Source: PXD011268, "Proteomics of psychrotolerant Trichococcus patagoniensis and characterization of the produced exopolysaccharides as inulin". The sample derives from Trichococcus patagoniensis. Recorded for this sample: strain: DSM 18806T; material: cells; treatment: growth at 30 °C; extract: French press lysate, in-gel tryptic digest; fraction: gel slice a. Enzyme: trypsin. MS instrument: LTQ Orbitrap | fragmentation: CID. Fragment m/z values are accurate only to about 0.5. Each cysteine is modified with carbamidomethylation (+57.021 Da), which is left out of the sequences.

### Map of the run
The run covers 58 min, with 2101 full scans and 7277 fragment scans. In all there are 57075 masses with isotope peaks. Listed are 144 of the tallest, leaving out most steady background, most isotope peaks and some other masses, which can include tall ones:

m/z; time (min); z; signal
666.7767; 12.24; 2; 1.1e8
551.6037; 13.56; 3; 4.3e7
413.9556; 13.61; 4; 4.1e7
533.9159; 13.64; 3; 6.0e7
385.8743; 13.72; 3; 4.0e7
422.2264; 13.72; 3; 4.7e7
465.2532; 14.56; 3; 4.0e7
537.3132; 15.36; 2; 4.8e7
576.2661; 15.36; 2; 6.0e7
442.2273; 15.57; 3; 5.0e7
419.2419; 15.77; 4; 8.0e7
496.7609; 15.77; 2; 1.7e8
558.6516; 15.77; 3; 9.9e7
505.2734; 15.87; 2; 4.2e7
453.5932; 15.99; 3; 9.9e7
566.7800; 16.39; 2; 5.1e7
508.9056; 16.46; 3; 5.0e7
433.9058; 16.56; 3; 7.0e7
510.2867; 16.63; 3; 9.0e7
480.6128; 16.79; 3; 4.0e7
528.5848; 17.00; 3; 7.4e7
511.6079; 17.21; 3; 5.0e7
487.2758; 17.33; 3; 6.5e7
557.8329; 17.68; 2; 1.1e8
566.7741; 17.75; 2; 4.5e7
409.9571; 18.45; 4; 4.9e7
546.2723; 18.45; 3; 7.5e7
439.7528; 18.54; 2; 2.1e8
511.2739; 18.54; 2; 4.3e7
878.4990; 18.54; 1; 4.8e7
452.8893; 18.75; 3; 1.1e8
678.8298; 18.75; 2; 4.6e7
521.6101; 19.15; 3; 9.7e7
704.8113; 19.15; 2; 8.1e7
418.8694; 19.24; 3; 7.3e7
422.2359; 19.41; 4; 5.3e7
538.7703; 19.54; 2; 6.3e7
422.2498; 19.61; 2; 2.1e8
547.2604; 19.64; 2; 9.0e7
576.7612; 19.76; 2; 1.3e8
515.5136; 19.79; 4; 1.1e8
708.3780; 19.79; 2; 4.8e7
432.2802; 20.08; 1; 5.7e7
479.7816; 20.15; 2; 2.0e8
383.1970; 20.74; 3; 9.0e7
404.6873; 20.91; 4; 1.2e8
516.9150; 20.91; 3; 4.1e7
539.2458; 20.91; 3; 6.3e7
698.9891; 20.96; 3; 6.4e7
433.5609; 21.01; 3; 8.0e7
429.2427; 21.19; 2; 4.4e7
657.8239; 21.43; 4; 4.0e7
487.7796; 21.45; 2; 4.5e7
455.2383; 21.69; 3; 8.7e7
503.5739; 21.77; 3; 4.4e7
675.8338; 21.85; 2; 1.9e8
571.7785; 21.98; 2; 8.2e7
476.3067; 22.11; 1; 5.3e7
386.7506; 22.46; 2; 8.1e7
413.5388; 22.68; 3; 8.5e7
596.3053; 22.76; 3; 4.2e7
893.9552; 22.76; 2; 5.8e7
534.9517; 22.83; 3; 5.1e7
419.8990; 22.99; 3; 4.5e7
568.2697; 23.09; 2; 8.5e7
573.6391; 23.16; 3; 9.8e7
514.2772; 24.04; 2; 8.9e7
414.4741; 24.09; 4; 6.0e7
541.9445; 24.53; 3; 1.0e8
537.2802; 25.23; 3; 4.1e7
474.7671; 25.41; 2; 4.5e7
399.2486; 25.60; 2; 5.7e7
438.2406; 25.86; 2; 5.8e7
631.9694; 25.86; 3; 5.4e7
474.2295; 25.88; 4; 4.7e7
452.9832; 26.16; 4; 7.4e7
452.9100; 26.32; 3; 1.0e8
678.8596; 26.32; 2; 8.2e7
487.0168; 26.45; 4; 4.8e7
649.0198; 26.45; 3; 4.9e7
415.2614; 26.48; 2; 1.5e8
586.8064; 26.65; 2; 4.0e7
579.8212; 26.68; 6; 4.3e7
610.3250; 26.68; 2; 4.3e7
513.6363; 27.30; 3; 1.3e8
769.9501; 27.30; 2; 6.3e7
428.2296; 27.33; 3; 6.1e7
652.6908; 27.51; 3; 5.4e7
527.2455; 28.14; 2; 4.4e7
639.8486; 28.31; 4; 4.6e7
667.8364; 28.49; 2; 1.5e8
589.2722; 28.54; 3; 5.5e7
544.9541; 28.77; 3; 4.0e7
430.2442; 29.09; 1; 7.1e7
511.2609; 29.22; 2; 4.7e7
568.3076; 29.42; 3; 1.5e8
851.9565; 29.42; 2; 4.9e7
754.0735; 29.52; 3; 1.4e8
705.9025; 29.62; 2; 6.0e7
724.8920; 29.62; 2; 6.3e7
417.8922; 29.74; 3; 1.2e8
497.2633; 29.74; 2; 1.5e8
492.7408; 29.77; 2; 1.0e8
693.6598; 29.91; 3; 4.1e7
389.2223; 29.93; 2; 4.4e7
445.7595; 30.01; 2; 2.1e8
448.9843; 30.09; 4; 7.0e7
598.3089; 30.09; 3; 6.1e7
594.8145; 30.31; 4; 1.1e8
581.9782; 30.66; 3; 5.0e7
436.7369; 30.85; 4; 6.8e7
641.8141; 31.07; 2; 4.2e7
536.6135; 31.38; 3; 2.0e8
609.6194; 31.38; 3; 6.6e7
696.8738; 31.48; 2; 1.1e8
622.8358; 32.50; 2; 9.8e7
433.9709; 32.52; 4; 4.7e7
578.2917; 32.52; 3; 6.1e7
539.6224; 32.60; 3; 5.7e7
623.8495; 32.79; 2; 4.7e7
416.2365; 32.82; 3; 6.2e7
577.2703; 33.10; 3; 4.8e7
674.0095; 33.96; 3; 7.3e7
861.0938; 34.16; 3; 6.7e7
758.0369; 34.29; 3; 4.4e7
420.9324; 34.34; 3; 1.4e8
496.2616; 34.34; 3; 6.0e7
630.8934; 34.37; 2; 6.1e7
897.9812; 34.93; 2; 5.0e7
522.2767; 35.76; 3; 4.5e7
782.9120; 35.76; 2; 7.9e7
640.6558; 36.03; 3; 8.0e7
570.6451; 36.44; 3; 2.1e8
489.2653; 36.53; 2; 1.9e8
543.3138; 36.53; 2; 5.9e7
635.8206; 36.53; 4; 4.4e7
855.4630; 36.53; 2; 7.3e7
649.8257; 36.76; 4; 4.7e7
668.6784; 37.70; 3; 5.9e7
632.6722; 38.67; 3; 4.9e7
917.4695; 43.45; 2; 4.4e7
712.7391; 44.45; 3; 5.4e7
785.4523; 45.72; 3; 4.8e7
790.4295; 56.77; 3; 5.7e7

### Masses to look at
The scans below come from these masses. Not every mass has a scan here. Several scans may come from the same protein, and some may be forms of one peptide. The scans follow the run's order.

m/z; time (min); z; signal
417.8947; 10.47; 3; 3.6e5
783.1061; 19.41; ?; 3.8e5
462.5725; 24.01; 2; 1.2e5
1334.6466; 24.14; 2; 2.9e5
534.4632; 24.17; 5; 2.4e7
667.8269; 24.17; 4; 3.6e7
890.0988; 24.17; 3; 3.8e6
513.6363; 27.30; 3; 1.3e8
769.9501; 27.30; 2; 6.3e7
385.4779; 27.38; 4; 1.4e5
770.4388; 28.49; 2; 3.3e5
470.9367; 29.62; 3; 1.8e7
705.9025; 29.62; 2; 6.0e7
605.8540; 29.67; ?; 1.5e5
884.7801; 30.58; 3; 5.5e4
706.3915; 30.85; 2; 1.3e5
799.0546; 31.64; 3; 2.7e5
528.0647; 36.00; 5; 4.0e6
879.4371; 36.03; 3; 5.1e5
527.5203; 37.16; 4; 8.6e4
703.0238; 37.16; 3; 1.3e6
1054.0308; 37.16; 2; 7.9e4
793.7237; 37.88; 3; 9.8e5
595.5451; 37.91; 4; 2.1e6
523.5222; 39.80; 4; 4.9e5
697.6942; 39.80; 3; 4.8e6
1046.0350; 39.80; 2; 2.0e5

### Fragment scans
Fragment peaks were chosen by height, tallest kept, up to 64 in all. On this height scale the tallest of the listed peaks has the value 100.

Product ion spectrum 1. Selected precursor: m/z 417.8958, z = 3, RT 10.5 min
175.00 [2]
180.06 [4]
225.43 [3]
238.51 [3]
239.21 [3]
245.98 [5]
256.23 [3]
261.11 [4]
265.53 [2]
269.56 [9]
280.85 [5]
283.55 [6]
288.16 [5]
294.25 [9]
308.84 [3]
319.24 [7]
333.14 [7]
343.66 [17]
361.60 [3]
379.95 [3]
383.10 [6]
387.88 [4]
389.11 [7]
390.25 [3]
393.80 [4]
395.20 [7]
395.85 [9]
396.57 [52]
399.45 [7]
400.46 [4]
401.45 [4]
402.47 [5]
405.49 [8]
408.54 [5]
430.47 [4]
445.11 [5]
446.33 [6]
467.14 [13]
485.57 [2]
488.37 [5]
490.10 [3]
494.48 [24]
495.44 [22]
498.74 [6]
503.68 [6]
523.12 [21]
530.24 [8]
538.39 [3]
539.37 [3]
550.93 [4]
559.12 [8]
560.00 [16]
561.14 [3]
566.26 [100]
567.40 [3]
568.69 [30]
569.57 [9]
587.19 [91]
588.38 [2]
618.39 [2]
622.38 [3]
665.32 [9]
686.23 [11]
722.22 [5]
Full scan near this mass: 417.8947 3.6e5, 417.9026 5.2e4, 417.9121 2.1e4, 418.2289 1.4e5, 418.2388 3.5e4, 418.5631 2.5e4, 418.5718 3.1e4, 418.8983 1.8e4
Annotated peaks: y1 +R at 175.00; y3 +HA at 383.10; y4 +M[Oxidation] at 530.24; y5 +G at 587.19; y5^2 at 294.25; y6 +V at 686.23; y6^2 at 343.66; b4 at 467.14; b5 +V at 566.26; b6 +V at 665.32; b5 M+1 at 567.40; y5 M+1 at 588.38
Leading candidate: VRPNVVGM[Oxidation]HAR
Certainty: confident
From: Aldehyde-alcohol dehydrogenase (C8U37_1337, A0A2T5I843)

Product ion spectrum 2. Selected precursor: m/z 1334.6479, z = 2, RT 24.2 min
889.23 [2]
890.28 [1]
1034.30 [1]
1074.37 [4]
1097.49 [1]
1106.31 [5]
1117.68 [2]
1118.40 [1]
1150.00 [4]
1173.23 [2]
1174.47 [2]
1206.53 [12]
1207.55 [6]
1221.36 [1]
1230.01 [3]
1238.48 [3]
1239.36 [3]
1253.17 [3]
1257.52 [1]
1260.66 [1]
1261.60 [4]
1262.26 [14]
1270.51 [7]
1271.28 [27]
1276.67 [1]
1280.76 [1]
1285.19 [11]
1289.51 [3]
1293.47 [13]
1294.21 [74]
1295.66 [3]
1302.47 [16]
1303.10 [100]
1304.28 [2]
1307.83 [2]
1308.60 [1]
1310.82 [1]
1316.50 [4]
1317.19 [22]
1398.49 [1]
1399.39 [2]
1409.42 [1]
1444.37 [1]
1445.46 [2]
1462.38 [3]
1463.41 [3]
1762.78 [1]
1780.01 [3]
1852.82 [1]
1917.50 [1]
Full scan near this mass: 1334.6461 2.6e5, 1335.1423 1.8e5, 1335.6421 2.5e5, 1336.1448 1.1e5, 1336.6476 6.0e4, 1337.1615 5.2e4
Annotated peaks: y7 at 889.23; y10 +STE at 1206.53; y19^2 at 1106.31; b11 at 1260.66; b16 at 1780.01; y7 M+1 at 890.28; y10 M+1 at 1207.55
Leading candidate: EKLSPVLAM[Oxidation]M[Oxidation]KSDSTEHGFQLCK
Certainty: fairly confident
From: Aldehyde-alcohol dehydrogenase (C8U37_1337, A0A2T5I843)

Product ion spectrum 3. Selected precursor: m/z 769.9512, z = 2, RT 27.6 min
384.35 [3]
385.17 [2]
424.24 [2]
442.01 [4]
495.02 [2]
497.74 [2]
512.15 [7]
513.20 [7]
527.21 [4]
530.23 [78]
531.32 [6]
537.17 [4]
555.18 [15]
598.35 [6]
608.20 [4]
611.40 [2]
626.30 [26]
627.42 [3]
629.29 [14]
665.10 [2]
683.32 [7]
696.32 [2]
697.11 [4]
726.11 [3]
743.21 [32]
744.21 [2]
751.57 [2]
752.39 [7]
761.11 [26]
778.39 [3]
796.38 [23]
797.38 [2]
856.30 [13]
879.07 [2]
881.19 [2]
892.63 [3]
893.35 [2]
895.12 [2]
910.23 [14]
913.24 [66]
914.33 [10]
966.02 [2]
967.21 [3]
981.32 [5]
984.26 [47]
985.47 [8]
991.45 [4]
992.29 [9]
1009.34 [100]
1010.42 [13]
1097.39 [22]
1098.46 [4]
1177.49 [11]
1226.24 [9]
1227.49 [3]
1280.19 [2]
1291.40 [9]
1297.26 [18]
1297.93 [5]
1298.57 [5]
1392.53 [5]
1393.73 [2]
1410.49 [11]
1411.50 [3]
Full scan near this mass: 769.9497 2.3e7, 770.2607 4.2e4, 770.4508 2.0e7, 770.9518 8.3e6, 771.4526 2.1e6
Annotated peaks: y5 at 530.23; y6 +V at 629.29; y7 +N at 743.21; y8 +L at 856.30; y9 +G at 913.24; y10 +A at 984.26; y11 +L at 1097.39; y12 +E at 1226.24; y13 +A at 1297.26; y14 +I at 1410.49; b4 at 442.01; b5 +L at 555.18; b6 +A at 626.30; b7 +G at 683.32; b8 +L at 796.38; b9 +N at 910.23; b10 +V at 1009.34; b12 +PA at 1177.49; b13 +N at 1291.40; y5-H2O at 512.15; y7-NH3 at 726.11; y10-NH3 at 967.21; b4-H2O at 424.24; b5-H2O at 537.17; b6-H2O at 608.20; b7-H2O at 665.10; b8-H2O at 778.39; b9-NH3 at 893.35; b10-H2O at 991.45; b10-NH3 at 992.29; a5 at 527.21; a6 at 598.35; a10 at 981.32; y5 M+1 at 531.32; b6 M+1 at 627.42; y7 M+1 at 744.21; b8 M+1 at 797.38; y9 M+1 at 914.33; b10 M+1 at 1010.42; y11 M+1 at 1098.46; y14 M+1 at 1411.50
Leading candidate: KIAELAGLNVPANTK
Certainty: confident
From: Aldehyde-alcohol dehydrogenase (C8U37_1337, A0A2T5I843)

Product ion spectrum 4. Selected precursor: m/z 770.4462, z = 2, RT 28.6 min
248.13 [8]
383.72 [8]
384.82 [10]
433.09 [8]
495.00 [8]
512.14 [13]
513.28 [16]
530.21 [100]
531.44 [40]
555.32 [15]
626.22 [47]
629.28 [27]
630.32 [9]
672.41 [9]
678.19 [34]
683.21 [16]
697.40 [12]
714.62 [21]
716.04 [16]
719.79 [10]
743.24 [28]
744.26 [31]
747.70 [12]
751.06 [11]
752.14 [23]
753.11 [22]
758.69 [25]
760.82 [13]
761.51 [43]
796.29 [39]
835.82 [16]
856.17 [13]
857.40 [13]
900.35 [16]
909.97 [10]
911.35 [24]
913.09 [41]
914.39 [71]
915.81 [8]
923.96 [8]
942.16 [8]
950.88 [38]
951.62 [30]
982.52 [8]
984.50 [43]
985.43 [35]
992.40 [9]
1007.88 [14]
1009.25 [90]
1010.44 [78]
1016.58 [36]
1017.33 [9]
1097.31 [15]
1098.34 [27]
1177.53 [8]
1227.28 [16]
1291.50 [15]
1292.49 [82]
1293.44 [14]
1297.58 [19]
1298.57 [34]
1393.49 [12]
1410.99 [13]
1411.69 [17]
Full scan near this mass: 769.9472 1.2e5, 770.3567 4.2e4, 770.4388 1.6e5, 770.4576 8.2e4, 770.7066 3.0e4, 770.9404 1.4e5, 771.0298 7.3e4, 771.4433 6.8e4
Compared with scan 3, this peptide measures about 0.99 Da heavier. Recurring here: scan 3's b5, b6, b7, b8, y5 and y6.
Annotated peaks: y2 +TK at 248.13; y4 +AN at 433.09; y5 +P at 530.21; y6 +V at 629.28; y7 +N[Deamidated] at 744.26; y9 +GL at 914.39; y10 +A at 985.43; y11 +L at 1098.34; y13 +AE at 1298.57; y14 +I at 1411.69; b5 at 555.32; b6 +A at 626.22; b7 +G at 683.21; b8 +L at 796.29; b9 +N[Deamidated] at 911.35; b13 at 1292.49; y5-H2O at 512.14; b10-H2O at 992.40; a10 at 982.52; b14^2 or y14-H2O^2 at 697.40; p-H2O^2 at 761.51; y6 M+1 at 630.32; b13 M+1 at 1293.44
Leading candidate: KIAELAGLN[Deamidated]VPANTK
Certainty: fairly confident
Alternative assignments: KIAELAGLNVPAN[Deamidated]TK (doubtful)
From: Aldehyde-alcohol dehydrogenase (C8U37_1337, A0A2T5I843)

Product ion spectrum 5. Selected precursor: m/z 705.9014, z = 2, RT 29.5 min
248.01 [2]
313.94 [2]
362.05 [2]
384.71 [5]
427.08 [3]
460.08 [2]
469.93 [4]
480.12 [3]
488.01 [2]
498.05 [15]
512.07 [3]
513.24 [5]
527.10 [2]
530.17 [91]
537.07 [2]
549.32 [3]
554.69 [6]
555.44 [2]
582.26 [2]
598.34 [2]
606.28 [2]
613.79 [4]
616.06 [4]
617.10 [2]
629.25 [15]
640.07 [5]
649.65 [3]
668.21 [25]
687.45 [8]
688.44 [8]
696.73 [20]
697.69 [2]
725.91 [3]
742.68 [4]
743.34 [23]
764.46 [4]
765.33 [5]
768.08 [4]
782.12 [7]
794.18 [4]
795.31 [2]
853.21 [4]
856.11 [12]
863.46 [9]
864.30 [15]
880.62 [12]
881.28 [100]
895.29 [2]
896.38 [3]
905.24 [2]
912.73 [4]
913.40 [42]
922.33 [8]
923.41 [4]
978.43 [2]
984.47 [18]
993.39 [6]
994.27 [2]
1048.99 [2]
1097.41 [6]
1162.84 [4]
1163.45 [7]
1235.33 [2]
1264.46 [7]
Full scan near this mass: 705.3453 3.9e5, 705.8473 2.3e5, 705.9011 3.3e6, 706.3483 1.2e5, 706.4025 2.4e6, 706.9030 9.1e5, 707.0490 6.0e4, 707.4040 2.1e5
Against scan 3, this peptide measures about 128.10 Da lighter. Recurring here: scan 3's y5, y6, y7, y8, y9, y10 and y11. Moved by the same mass: that scan's b4 to 313.94 (b3 here), b5 to 427.08 (b4 here), b6 to 498.05 (b5 here), b8 to 668.21 (b7 here), b9 to 782.12 (b8 here).
Annotated peaks: y2 +TK at 248.01; y3 +N at 362.05; y5 +PA at 530.17; y6 +V at 629.25; y7 +N at 743.34; y8 +L at 856.11; y9 +G at 913.40; y10 +A at 984.47; y11 +L at 1097.41; y11^2 at 549.32; y12^2 +E at 613.79; b3 +IAE at 313.94; b4 +L at 427.08; b5 +A at 498.05; b7 +GL at 668.21; b8 +N at 782.12; b9 +V at 881.28; b10 +P at 978.43; b12 +AN at 1163.45; b13 +T at 1264.46; y5-H2O at 512.07; y9-H2O at 895.29; y9-NH3 at 896.38; b5-H2O at 480.12; b6-H2O at 537.07; b8-NH3 at 765.33; b9-H2O at 863.46; b9-NH3 at 864.30; a6 at 527.10; p-H2O^2 at 696.73
Leading candidate: IAELAGLNVPANTK
Certainty: confident
From: Aldehyde-alcohol dehydrogenase (C8U37_1337, A0A2T5I843)

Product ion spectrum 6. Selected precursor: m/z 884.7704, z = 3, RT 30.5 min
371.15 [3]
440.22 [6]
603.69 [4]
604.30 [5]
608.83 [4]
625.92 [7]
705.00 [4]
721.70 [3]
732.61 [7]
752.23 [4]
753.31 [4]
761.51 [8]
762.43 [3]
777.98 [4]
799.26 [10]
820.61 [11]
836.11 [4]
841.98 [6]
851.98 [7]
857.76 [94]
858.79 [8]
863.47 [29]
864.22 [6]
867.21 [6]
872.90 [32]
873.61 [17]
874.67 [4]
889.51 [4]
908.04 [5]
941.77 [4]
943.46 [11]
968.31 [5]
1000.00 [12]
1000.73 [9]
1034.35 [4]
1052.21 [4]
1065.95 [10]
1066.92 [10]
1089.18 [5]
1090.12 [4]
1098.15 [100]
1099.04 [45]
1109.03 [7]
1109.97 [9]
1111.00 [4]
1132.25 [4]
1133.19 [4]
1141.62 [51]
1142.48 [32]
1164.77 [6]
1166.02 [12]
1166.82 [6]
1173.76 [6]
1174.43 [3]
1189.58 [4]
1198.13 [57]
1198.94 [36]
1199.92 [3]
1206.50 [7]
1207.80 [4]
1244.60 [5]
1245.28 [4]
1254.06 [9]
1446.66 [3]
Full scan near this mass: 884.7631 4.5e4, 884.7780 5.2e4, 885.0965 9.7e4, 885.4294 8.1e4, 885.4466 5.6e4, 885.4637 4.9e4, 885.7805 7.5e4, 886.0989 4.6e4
Compared with scan 2, this peptide measures about 15.99 Da lighter. Recurring here: that scan's y7 and y10. Moved by the same mass, divided by the ion's charge: that scan's y19^2 to 1098.15.
Annotated peaks: y6 at 752.23; y7 +H at 889.51; y10 +STE at 1206.50; y12^2 +SD at 705.00; y15^2 +MM[Oxidation]K at 908.04; y16^2 +A at 943.46; y17^2 +L at 1000.00; y19^2 +PV at 1098.15; y20^2 +S at 1141.62; y20^3 at 761.51; y21^2 +L at 1198.13; y21^3 at 799.26; b3 +EKL at 371.15; b13 at 1446.66; b21^2 at 1173.76; b22^2 +C at 1254.06; b4-H2O at 440.22; b8-H2O at 820.61; b16-H2O^2 at 873.61
Leading candidate: EKLSPVLAMM[Oxidation]KSDSTEHGFQLCK
Certainty: tentative
Alternative assignments: EKLSPVLAM[Oxidation]MKSDSTEHGFQLCK (tentative)
From: Aldehyde-alcohol dehydrogenase (C8U37_1337, A0A2T5I843)

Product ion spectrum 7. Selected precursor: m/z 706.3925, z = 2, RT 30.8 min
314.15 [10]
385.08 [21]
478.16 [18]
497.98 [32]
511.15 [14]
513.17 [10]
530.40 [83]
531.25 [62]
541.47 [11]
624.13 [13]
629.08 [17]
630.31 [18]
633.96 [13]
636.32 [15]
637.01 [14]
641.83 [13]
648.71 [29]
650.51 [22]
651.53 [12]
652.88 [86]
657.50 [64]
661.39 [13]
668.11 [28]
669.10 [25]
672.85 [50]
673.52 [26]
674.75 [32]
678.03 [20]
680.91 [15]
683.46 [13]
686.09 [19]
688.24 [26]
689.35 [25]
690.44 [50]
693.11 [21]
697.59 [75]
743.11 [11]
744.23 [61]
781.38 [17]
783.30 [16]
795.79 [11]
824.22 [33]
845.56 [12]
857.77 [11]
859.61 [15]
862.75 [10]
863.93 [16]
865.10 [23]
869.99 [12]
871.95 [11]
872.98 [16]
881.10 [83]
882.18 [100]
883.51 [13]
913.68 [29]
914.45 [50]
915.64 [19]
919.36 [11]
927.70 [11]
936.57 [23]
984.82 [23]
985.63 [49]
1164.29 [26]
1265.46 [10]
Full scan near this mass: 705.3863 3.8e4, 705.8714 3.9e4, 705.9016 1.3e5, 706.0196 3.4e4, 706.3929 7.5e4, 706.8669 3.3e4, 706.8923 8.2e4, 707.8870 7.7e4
Relative to scan 5, this peptide measures about 0.98 Da heavier. Recurring here: that scan's b3, b5, b7 and y6.
Annotated peaks: y6 at 629.08; y7 +N[Deamidated] at 744.23; y9 +GL at 914.45; y10 +A at 985.63; b3 +IAE at 314.15; b5 +LA at 497.98; b7 +GL at 668.11; b8 +N[Deamidated] at 783.30; b9 +V at 882.18; b12 +PAN at 1164.29; b13 +T at 1265.46; y5-NH3 at 513.17; p-H2O^2 at 697.59; y9 M+1 at 915.64
Leading candidate: IAELAGLN[Deamidated]VPANTK
Certainty: tentative
Alternative assignments: IAELAGLNVPAN[Deamidated]TK (tentative)
From: Aldehyde-alcohol dehydrogenase (C8U37_1337, A0A2T5I843)

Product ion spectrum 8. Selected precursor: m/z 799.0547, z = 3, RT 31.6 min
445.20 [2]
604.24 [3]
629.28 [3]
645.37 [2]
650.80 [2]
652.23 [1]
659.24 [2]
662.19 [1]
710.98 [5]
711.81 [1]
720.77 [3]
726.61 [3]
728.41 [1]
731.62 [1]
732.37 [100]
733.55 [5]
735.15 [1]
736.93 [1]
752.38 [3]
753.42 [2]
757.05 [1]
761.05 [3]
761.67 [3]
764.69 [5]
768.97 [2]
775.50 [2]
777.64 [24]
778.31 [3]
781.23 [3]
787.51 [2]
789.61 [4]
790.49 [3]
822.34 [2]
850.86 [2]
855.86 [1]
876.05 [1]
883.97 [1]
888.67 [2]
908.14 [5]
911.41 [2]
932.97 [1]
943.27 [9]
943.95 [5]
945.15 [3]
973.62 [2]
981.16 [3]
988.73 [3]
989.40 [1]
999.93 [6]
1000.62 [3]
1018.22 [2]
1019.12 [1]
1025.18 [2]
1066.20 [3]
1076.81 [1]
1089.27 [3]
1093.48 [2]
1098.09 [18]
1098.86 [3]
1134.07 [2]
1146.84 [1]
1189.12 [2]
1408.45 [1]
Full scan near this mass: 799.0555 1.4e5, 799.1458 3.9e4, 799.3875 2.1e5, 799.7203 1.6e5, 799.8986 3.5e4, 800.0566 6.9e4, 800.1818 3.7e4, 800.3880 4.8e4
Annotated peaks: y6 at 752.38; y15^2 at 908.14; y16^2 +A at 943.27; y17^2 +L at 999.93; y19^2 +PV at 1098.09; y19^3 at 732.37; b15^2 at 822.34; b18^2 +GFQ at 988.73; y6 M+1 at 753.42
Leading candidate: LSPVLAM[Oxidation]MKSDSTEHGFQLCK
Certainty: leaning
Alternative assignments: LSPVLAMM[Oxidation]KSDSTEHGFQLCK (doubtful)
From: Aldehyde-alcohol dehydrogenase (C8U37_1337, A0A2T5I843)

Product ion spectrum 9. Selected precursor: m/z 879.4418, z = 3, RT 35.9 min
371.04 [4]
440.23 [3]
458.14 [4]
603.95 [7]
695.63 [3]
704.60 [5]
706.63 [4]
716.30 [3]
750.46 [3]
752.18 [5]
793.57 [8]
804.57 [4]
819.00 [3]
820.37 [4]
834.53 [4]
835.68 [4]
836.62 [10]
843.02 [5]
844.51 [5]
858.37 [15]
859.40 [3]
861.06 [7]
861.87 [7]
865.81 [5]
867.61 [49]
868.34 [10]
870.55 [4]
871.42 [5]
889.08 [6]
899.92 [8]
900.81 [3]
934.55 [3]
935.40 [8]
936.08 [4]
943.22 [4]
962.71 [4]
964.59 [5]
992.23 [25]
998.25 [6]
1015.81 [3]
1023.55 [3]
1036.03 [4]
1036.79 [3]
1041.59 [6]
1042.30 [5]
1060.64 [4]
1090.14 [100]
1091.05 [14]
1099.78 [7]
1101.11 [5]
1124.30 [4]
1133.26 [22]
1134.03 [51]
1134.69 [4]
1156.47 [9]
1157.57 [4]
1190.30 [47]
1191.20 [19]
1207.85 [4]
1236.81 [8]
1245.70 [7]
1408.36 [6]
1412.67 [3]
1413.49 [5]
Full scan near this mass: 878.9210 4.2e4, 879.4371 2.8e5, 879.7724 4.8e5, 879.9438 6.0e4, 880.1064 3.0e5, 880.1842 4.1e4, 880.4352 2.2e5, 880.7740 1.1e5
Annotated peaks: y14^2 at 834.53; y15^2 +M at 899.92; y16^2 +A at 935.40; y17^2 +L at 992.23; y18^2 +V at 1041.59; y19^2 +P at 1090.14; y20^2 +S at 1134.03; y21^2 +L at 1190.30; y22^3 +K at 836.62; b4 at 458.14; y7-H2O at 871.42; b4-H2O at 440.23; b21-H2O^2 at 1156.47
Leading candidate: EKLSPVLAMMKSDSTEHGFQLCK
Certainty: confident
From: Aldehyde-alcohol dehydrogenase (C8U37_1337, A0A2T5I843)

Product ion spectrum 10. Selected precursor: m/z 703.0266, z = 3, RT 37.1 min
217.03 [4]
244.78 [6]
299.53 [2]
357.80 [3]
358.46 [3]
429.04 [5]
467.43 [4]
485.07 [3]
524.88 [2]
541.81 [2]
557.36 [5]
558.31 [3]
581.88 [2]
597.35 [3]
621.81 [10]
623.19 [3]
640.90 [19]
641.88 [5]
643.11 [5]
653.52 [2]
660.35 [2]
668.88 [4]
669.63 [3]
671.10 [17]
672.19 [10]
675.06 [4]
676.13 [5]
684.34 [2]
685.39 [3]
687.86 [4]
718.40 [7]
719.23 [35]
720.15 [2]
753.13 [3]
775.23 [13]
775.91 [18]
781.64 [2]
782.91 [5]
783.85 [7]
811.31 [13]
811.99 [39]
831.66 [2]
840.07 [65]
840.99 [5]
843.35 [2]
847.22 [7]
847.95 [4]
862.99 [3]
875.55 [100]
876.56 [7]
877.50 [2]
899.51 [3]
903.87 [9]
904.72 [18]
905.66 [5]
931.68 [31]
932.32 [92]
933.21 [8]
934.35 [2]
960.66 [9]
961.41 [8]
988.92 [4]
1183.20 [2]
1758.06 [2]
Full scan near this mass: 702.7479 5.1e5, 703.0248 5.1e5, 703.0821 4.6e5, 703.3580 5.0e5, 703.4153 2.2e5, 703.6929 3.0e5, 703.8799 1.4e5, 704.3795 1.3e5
Annotated peaks: y13^2 at 719.23; y14^2 +L at 775.23; y15^2 +E at 840.07; y16^2 +A at 875.55; y17^2 +I at 932.32; y17^3 at 621.81
Leading candidate: MLIAELPGVGAEYPM[Oxidation]SREK
Certainty: confident
From: Aldehyde-alcohol dehydrogenase (C8U37_1337, A0A2T5I843)

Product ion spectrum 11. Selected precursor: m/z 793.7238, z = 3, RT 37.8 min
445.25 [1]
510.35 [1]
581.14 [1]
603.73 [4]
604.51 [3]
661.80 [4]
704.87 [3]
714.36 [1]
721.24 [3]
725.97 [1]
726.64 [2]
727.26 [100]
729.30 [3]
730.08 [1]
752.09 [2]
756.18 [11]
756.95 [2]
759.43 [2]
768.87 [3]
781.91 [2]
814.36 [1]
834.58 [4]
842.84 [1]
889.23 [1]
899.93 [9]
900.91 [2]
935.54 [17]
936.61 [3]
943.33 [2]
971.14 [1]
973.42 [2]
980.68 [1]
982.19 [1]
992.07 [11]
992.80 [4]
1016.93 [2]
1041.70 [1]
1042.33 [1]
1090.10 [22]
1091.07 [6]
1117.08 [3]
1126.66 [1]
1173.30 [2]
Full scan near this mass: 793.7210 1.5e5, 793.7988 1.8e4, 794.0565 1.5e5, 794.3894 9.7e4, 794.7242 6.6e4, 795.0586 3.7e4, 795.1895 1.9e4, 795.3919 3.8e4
Against scan 9, this peptide measures about 257.15 Da lighter. The peaks in common include scan 9's y15^2, y16^2, y17^2 and y19^2.
Annotated peaks: y10^2 at 603.73; y12^2 +SD at 704.87; y13^2 +K at 768.87; y15^2 +MM at 899.93; y16^2 +A at 935.54; y17^2 +L at 992.07; y19^2 +PV at 1090.10; y19^3 at 727.26; y20^3 +S at 756.18; b20^2 at 1117.08
Leading candidate: LSPVLAMMKSDSTEHGFQLCK
Certainty: confident
From: Aldehyde-alcohol dehydrogenase (C8U37_1337, A0A2T5I843)

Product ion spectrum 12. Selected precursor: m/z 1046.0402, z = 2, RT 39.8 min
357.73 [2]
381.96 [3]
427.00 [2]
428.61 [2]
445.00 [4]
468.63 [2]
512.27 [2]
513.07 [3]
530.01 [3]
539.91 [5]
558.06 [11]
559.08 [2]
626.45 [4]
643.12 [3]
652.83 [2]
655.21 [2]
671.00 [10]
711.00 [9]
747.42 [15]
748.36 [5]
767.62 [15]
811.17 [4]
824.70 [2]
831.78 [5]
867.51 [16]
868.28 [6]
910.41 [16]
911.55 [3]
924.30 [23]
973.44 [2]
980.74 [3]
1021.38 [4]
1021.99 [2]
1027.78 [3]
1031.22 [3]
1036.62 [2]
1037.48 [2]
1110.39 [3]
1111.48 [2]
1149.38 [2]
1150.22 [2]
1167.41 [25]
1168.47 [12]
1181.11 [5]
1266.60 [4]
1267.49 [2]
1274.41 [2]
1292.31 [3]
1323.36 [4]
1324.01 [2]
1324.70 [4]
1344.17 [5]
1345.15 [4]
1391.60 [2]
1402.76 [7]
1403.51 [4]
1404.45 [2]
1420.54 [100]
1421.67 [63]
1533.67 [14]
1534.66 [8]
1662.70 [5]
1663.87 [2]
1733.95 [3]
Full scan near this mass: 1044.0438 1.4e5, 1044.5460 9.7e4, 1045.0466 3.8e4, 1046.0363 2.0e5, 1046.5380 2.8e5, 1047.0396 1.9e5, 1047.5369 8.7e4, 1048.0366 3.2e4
Compared with scan 10, the neutral mass is about 15.99 Da lighter. Moved by the same mass, divided by the ion's charge: that scan's y13^2 to 711.00, y14^2 to 767.62, y15^2 to 831.78, y16^2 to 867.51.
Annotated peaks: y6 at 747.42; y7 +Y at 910.41; y9 +AE at 1110.39; y10 +G at 1167.41; y11 +V at 1266.60; y13 +PG at 1420.54; y13^2 at 711.00; y14 +L at 1533.67; y14^2 at 767.62; y15 +E at 1662.70; y15^2 at 831.78; y16^2 +A at 867.51; b5 at 558.06; b6 +L at 671.00; b9 +PGV at 924.30; y8-H2O at 1021.38; y10-H2O at 1149.38; a6 at 643.12; b5 M+1 at 559.08; y6 M+1 at 748.36; y7 M+1 at 911.55; y9 M+1 at 1111.48; y10 M+1 at 1168.47; y11 M+1 at 1267.49; y13 M+1 at 1421.67; y14 M+1 at 1534.66; y15 M+1 at 1663.87
Leading candidate: MLIAELPGVGAEYPMSREK
Certainty: confident
From: Aldehyde-alcohol dehydrogenase (C8U37_1337, A0A2T5I843)

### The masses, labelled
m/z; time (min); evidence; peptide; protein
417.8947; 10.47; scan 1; VRPNVVGM[Oxidation]HAR; Aldehyde-alcohol dehydrogenase (A0A2T5I843)
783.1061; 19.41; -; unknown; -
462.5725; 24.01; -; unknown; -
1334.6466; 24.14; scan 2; EKLSPVLAM[Oxidation]M[Oxidation]KSDSTEHGFQLCK; Aldehyde-alcohol dehydrogenase (A0A2T5I843)
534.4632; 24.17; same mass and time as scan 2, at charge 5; EKLSPVLAM[Oxidation]M[Oxidation]KSDSTEHGFQLCK; Aldehyde-alcohol dehydrogenase (A0A2T5I843)
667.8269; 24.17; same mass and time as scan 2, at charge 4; EKLSPVLAM[Oxidation]M[Oxidation]KSDSTEHGFQLCK; Aldehyde-alcohol dehydrogenase (A0A2T5I843)
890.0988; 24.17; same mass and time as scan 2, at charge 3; EKLSPVLAM[Oxidation]M[Oxidation]KSDSTEHGFQLCK; Aldehyde-alcohol dehydrogenase (A0A2T5I843)
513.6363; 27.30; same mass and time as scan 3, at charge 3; KIAELAGLNVPANTK; Aldehyde-alcohol dehydrogenase (A0A2T5I843)
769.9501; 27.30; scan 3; KIAELAGLNVPANTK; Aldehyde-alcohol dehydrogenase (A0A2T5I843)
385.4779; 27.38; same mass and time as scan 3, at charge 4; KIAELAGLNVPANTK; Aldehyde-alcohol dehydrogenase (A0A2T5I843)
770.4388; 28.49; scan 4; KIAELAGLN[Deamidated]VPANTK (site uncertain); Aldehyde-alcohol dehydrogenase (A0A2T5I843)
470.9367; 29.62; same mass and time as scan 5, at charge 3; IAELAGLNVPANTK; Aldehyde-alcohol dehydrogenase (A0A2T5I843)
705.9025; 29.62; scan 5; IAELAGLNVPANTK; Aldehyde-alcohol dehydrogenase (A0A2T5I843)
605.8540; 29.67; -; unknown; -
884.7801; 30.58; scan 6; EKLSPVLAMM[Oxidation]KSDSTEHGFQLCK (site uncertain); Aldehyde-alcohol dehydrogenase (A0A2T5I843)
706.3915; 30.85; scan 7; IAELAGLN[Deamidated]VPANTK (site uncertain); Aldehyde-alcohol dehydrogenase (A0A2T5I843)
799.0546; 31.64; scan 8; LSPVLAM[Oxidation]MKSDSTEHGFQLCK (site uncertain); Aldehyde-alcohol dehydrogenase (A0A2T5I843)
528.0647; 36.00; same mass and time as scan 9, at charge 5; EKLSPVLAMMKSDSTEHGFQLCK; Aldehyde-alcohol dehydrogenase (A0A2T5I843)
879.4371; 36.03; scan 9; EKLSPVLAMMKSDSTEHGFQLCK; Aldehyde-alcohol dehydrogenase (A0A2T5I843)
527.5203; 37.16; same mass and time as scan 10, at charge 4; MLIAELPGVGAEYPM[Oxidation]SREK; Aldehyde-alcohol dehydrogenase (A0A2T5I843)
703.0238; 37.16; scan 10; MLIAELPGVGAEYPM[Oxidation]SREK; Aldehyde-alcohol dehydrogenase (A0A2T5I843)
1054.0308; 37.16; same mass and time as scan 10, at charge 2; MLIAELPGVGAEYPM[Oxidation]SREK; Aldehyde-alcohol dehydrogenase (A0A2T5I843)
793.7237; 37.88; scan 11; LSPVLAMMKSDSTEHGFQLCK; Aldehyde-alcohol dehydrogenase (A0A2T5I843)
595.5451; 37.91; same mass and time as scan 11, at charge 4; LSPVLAMMKSDSTEHGFQLCK; Aldehyde-alcohol dehydrogenase (A0A2T5I843)
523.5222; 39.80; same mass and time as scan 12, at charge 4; MLIAELPGVGAEYPMSREK; Aldehyde-alcohol dehydrogenase (A0A2T5I843)
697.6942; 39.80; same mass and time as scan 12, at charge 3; MLIAELPGVGAEYPMSREK; Aldehyde-alcohol dehydrogenase (A0A2T5I843)
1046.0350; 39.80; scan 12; MLIAELPGVGAEYPMSREK; Aldehyde-alcohol dehydrogenase (A0A2T5I843)

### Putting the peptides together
- Scans 1, 2, 3, 4, 5, 6, 7, 8, 9, 10, 11 and 12: 6 peptides of Aldehyde-alcohol dehydrogenase (C8U37_1337, A0A2T5I843). These scans cover residues 306-371 of its 867 residues.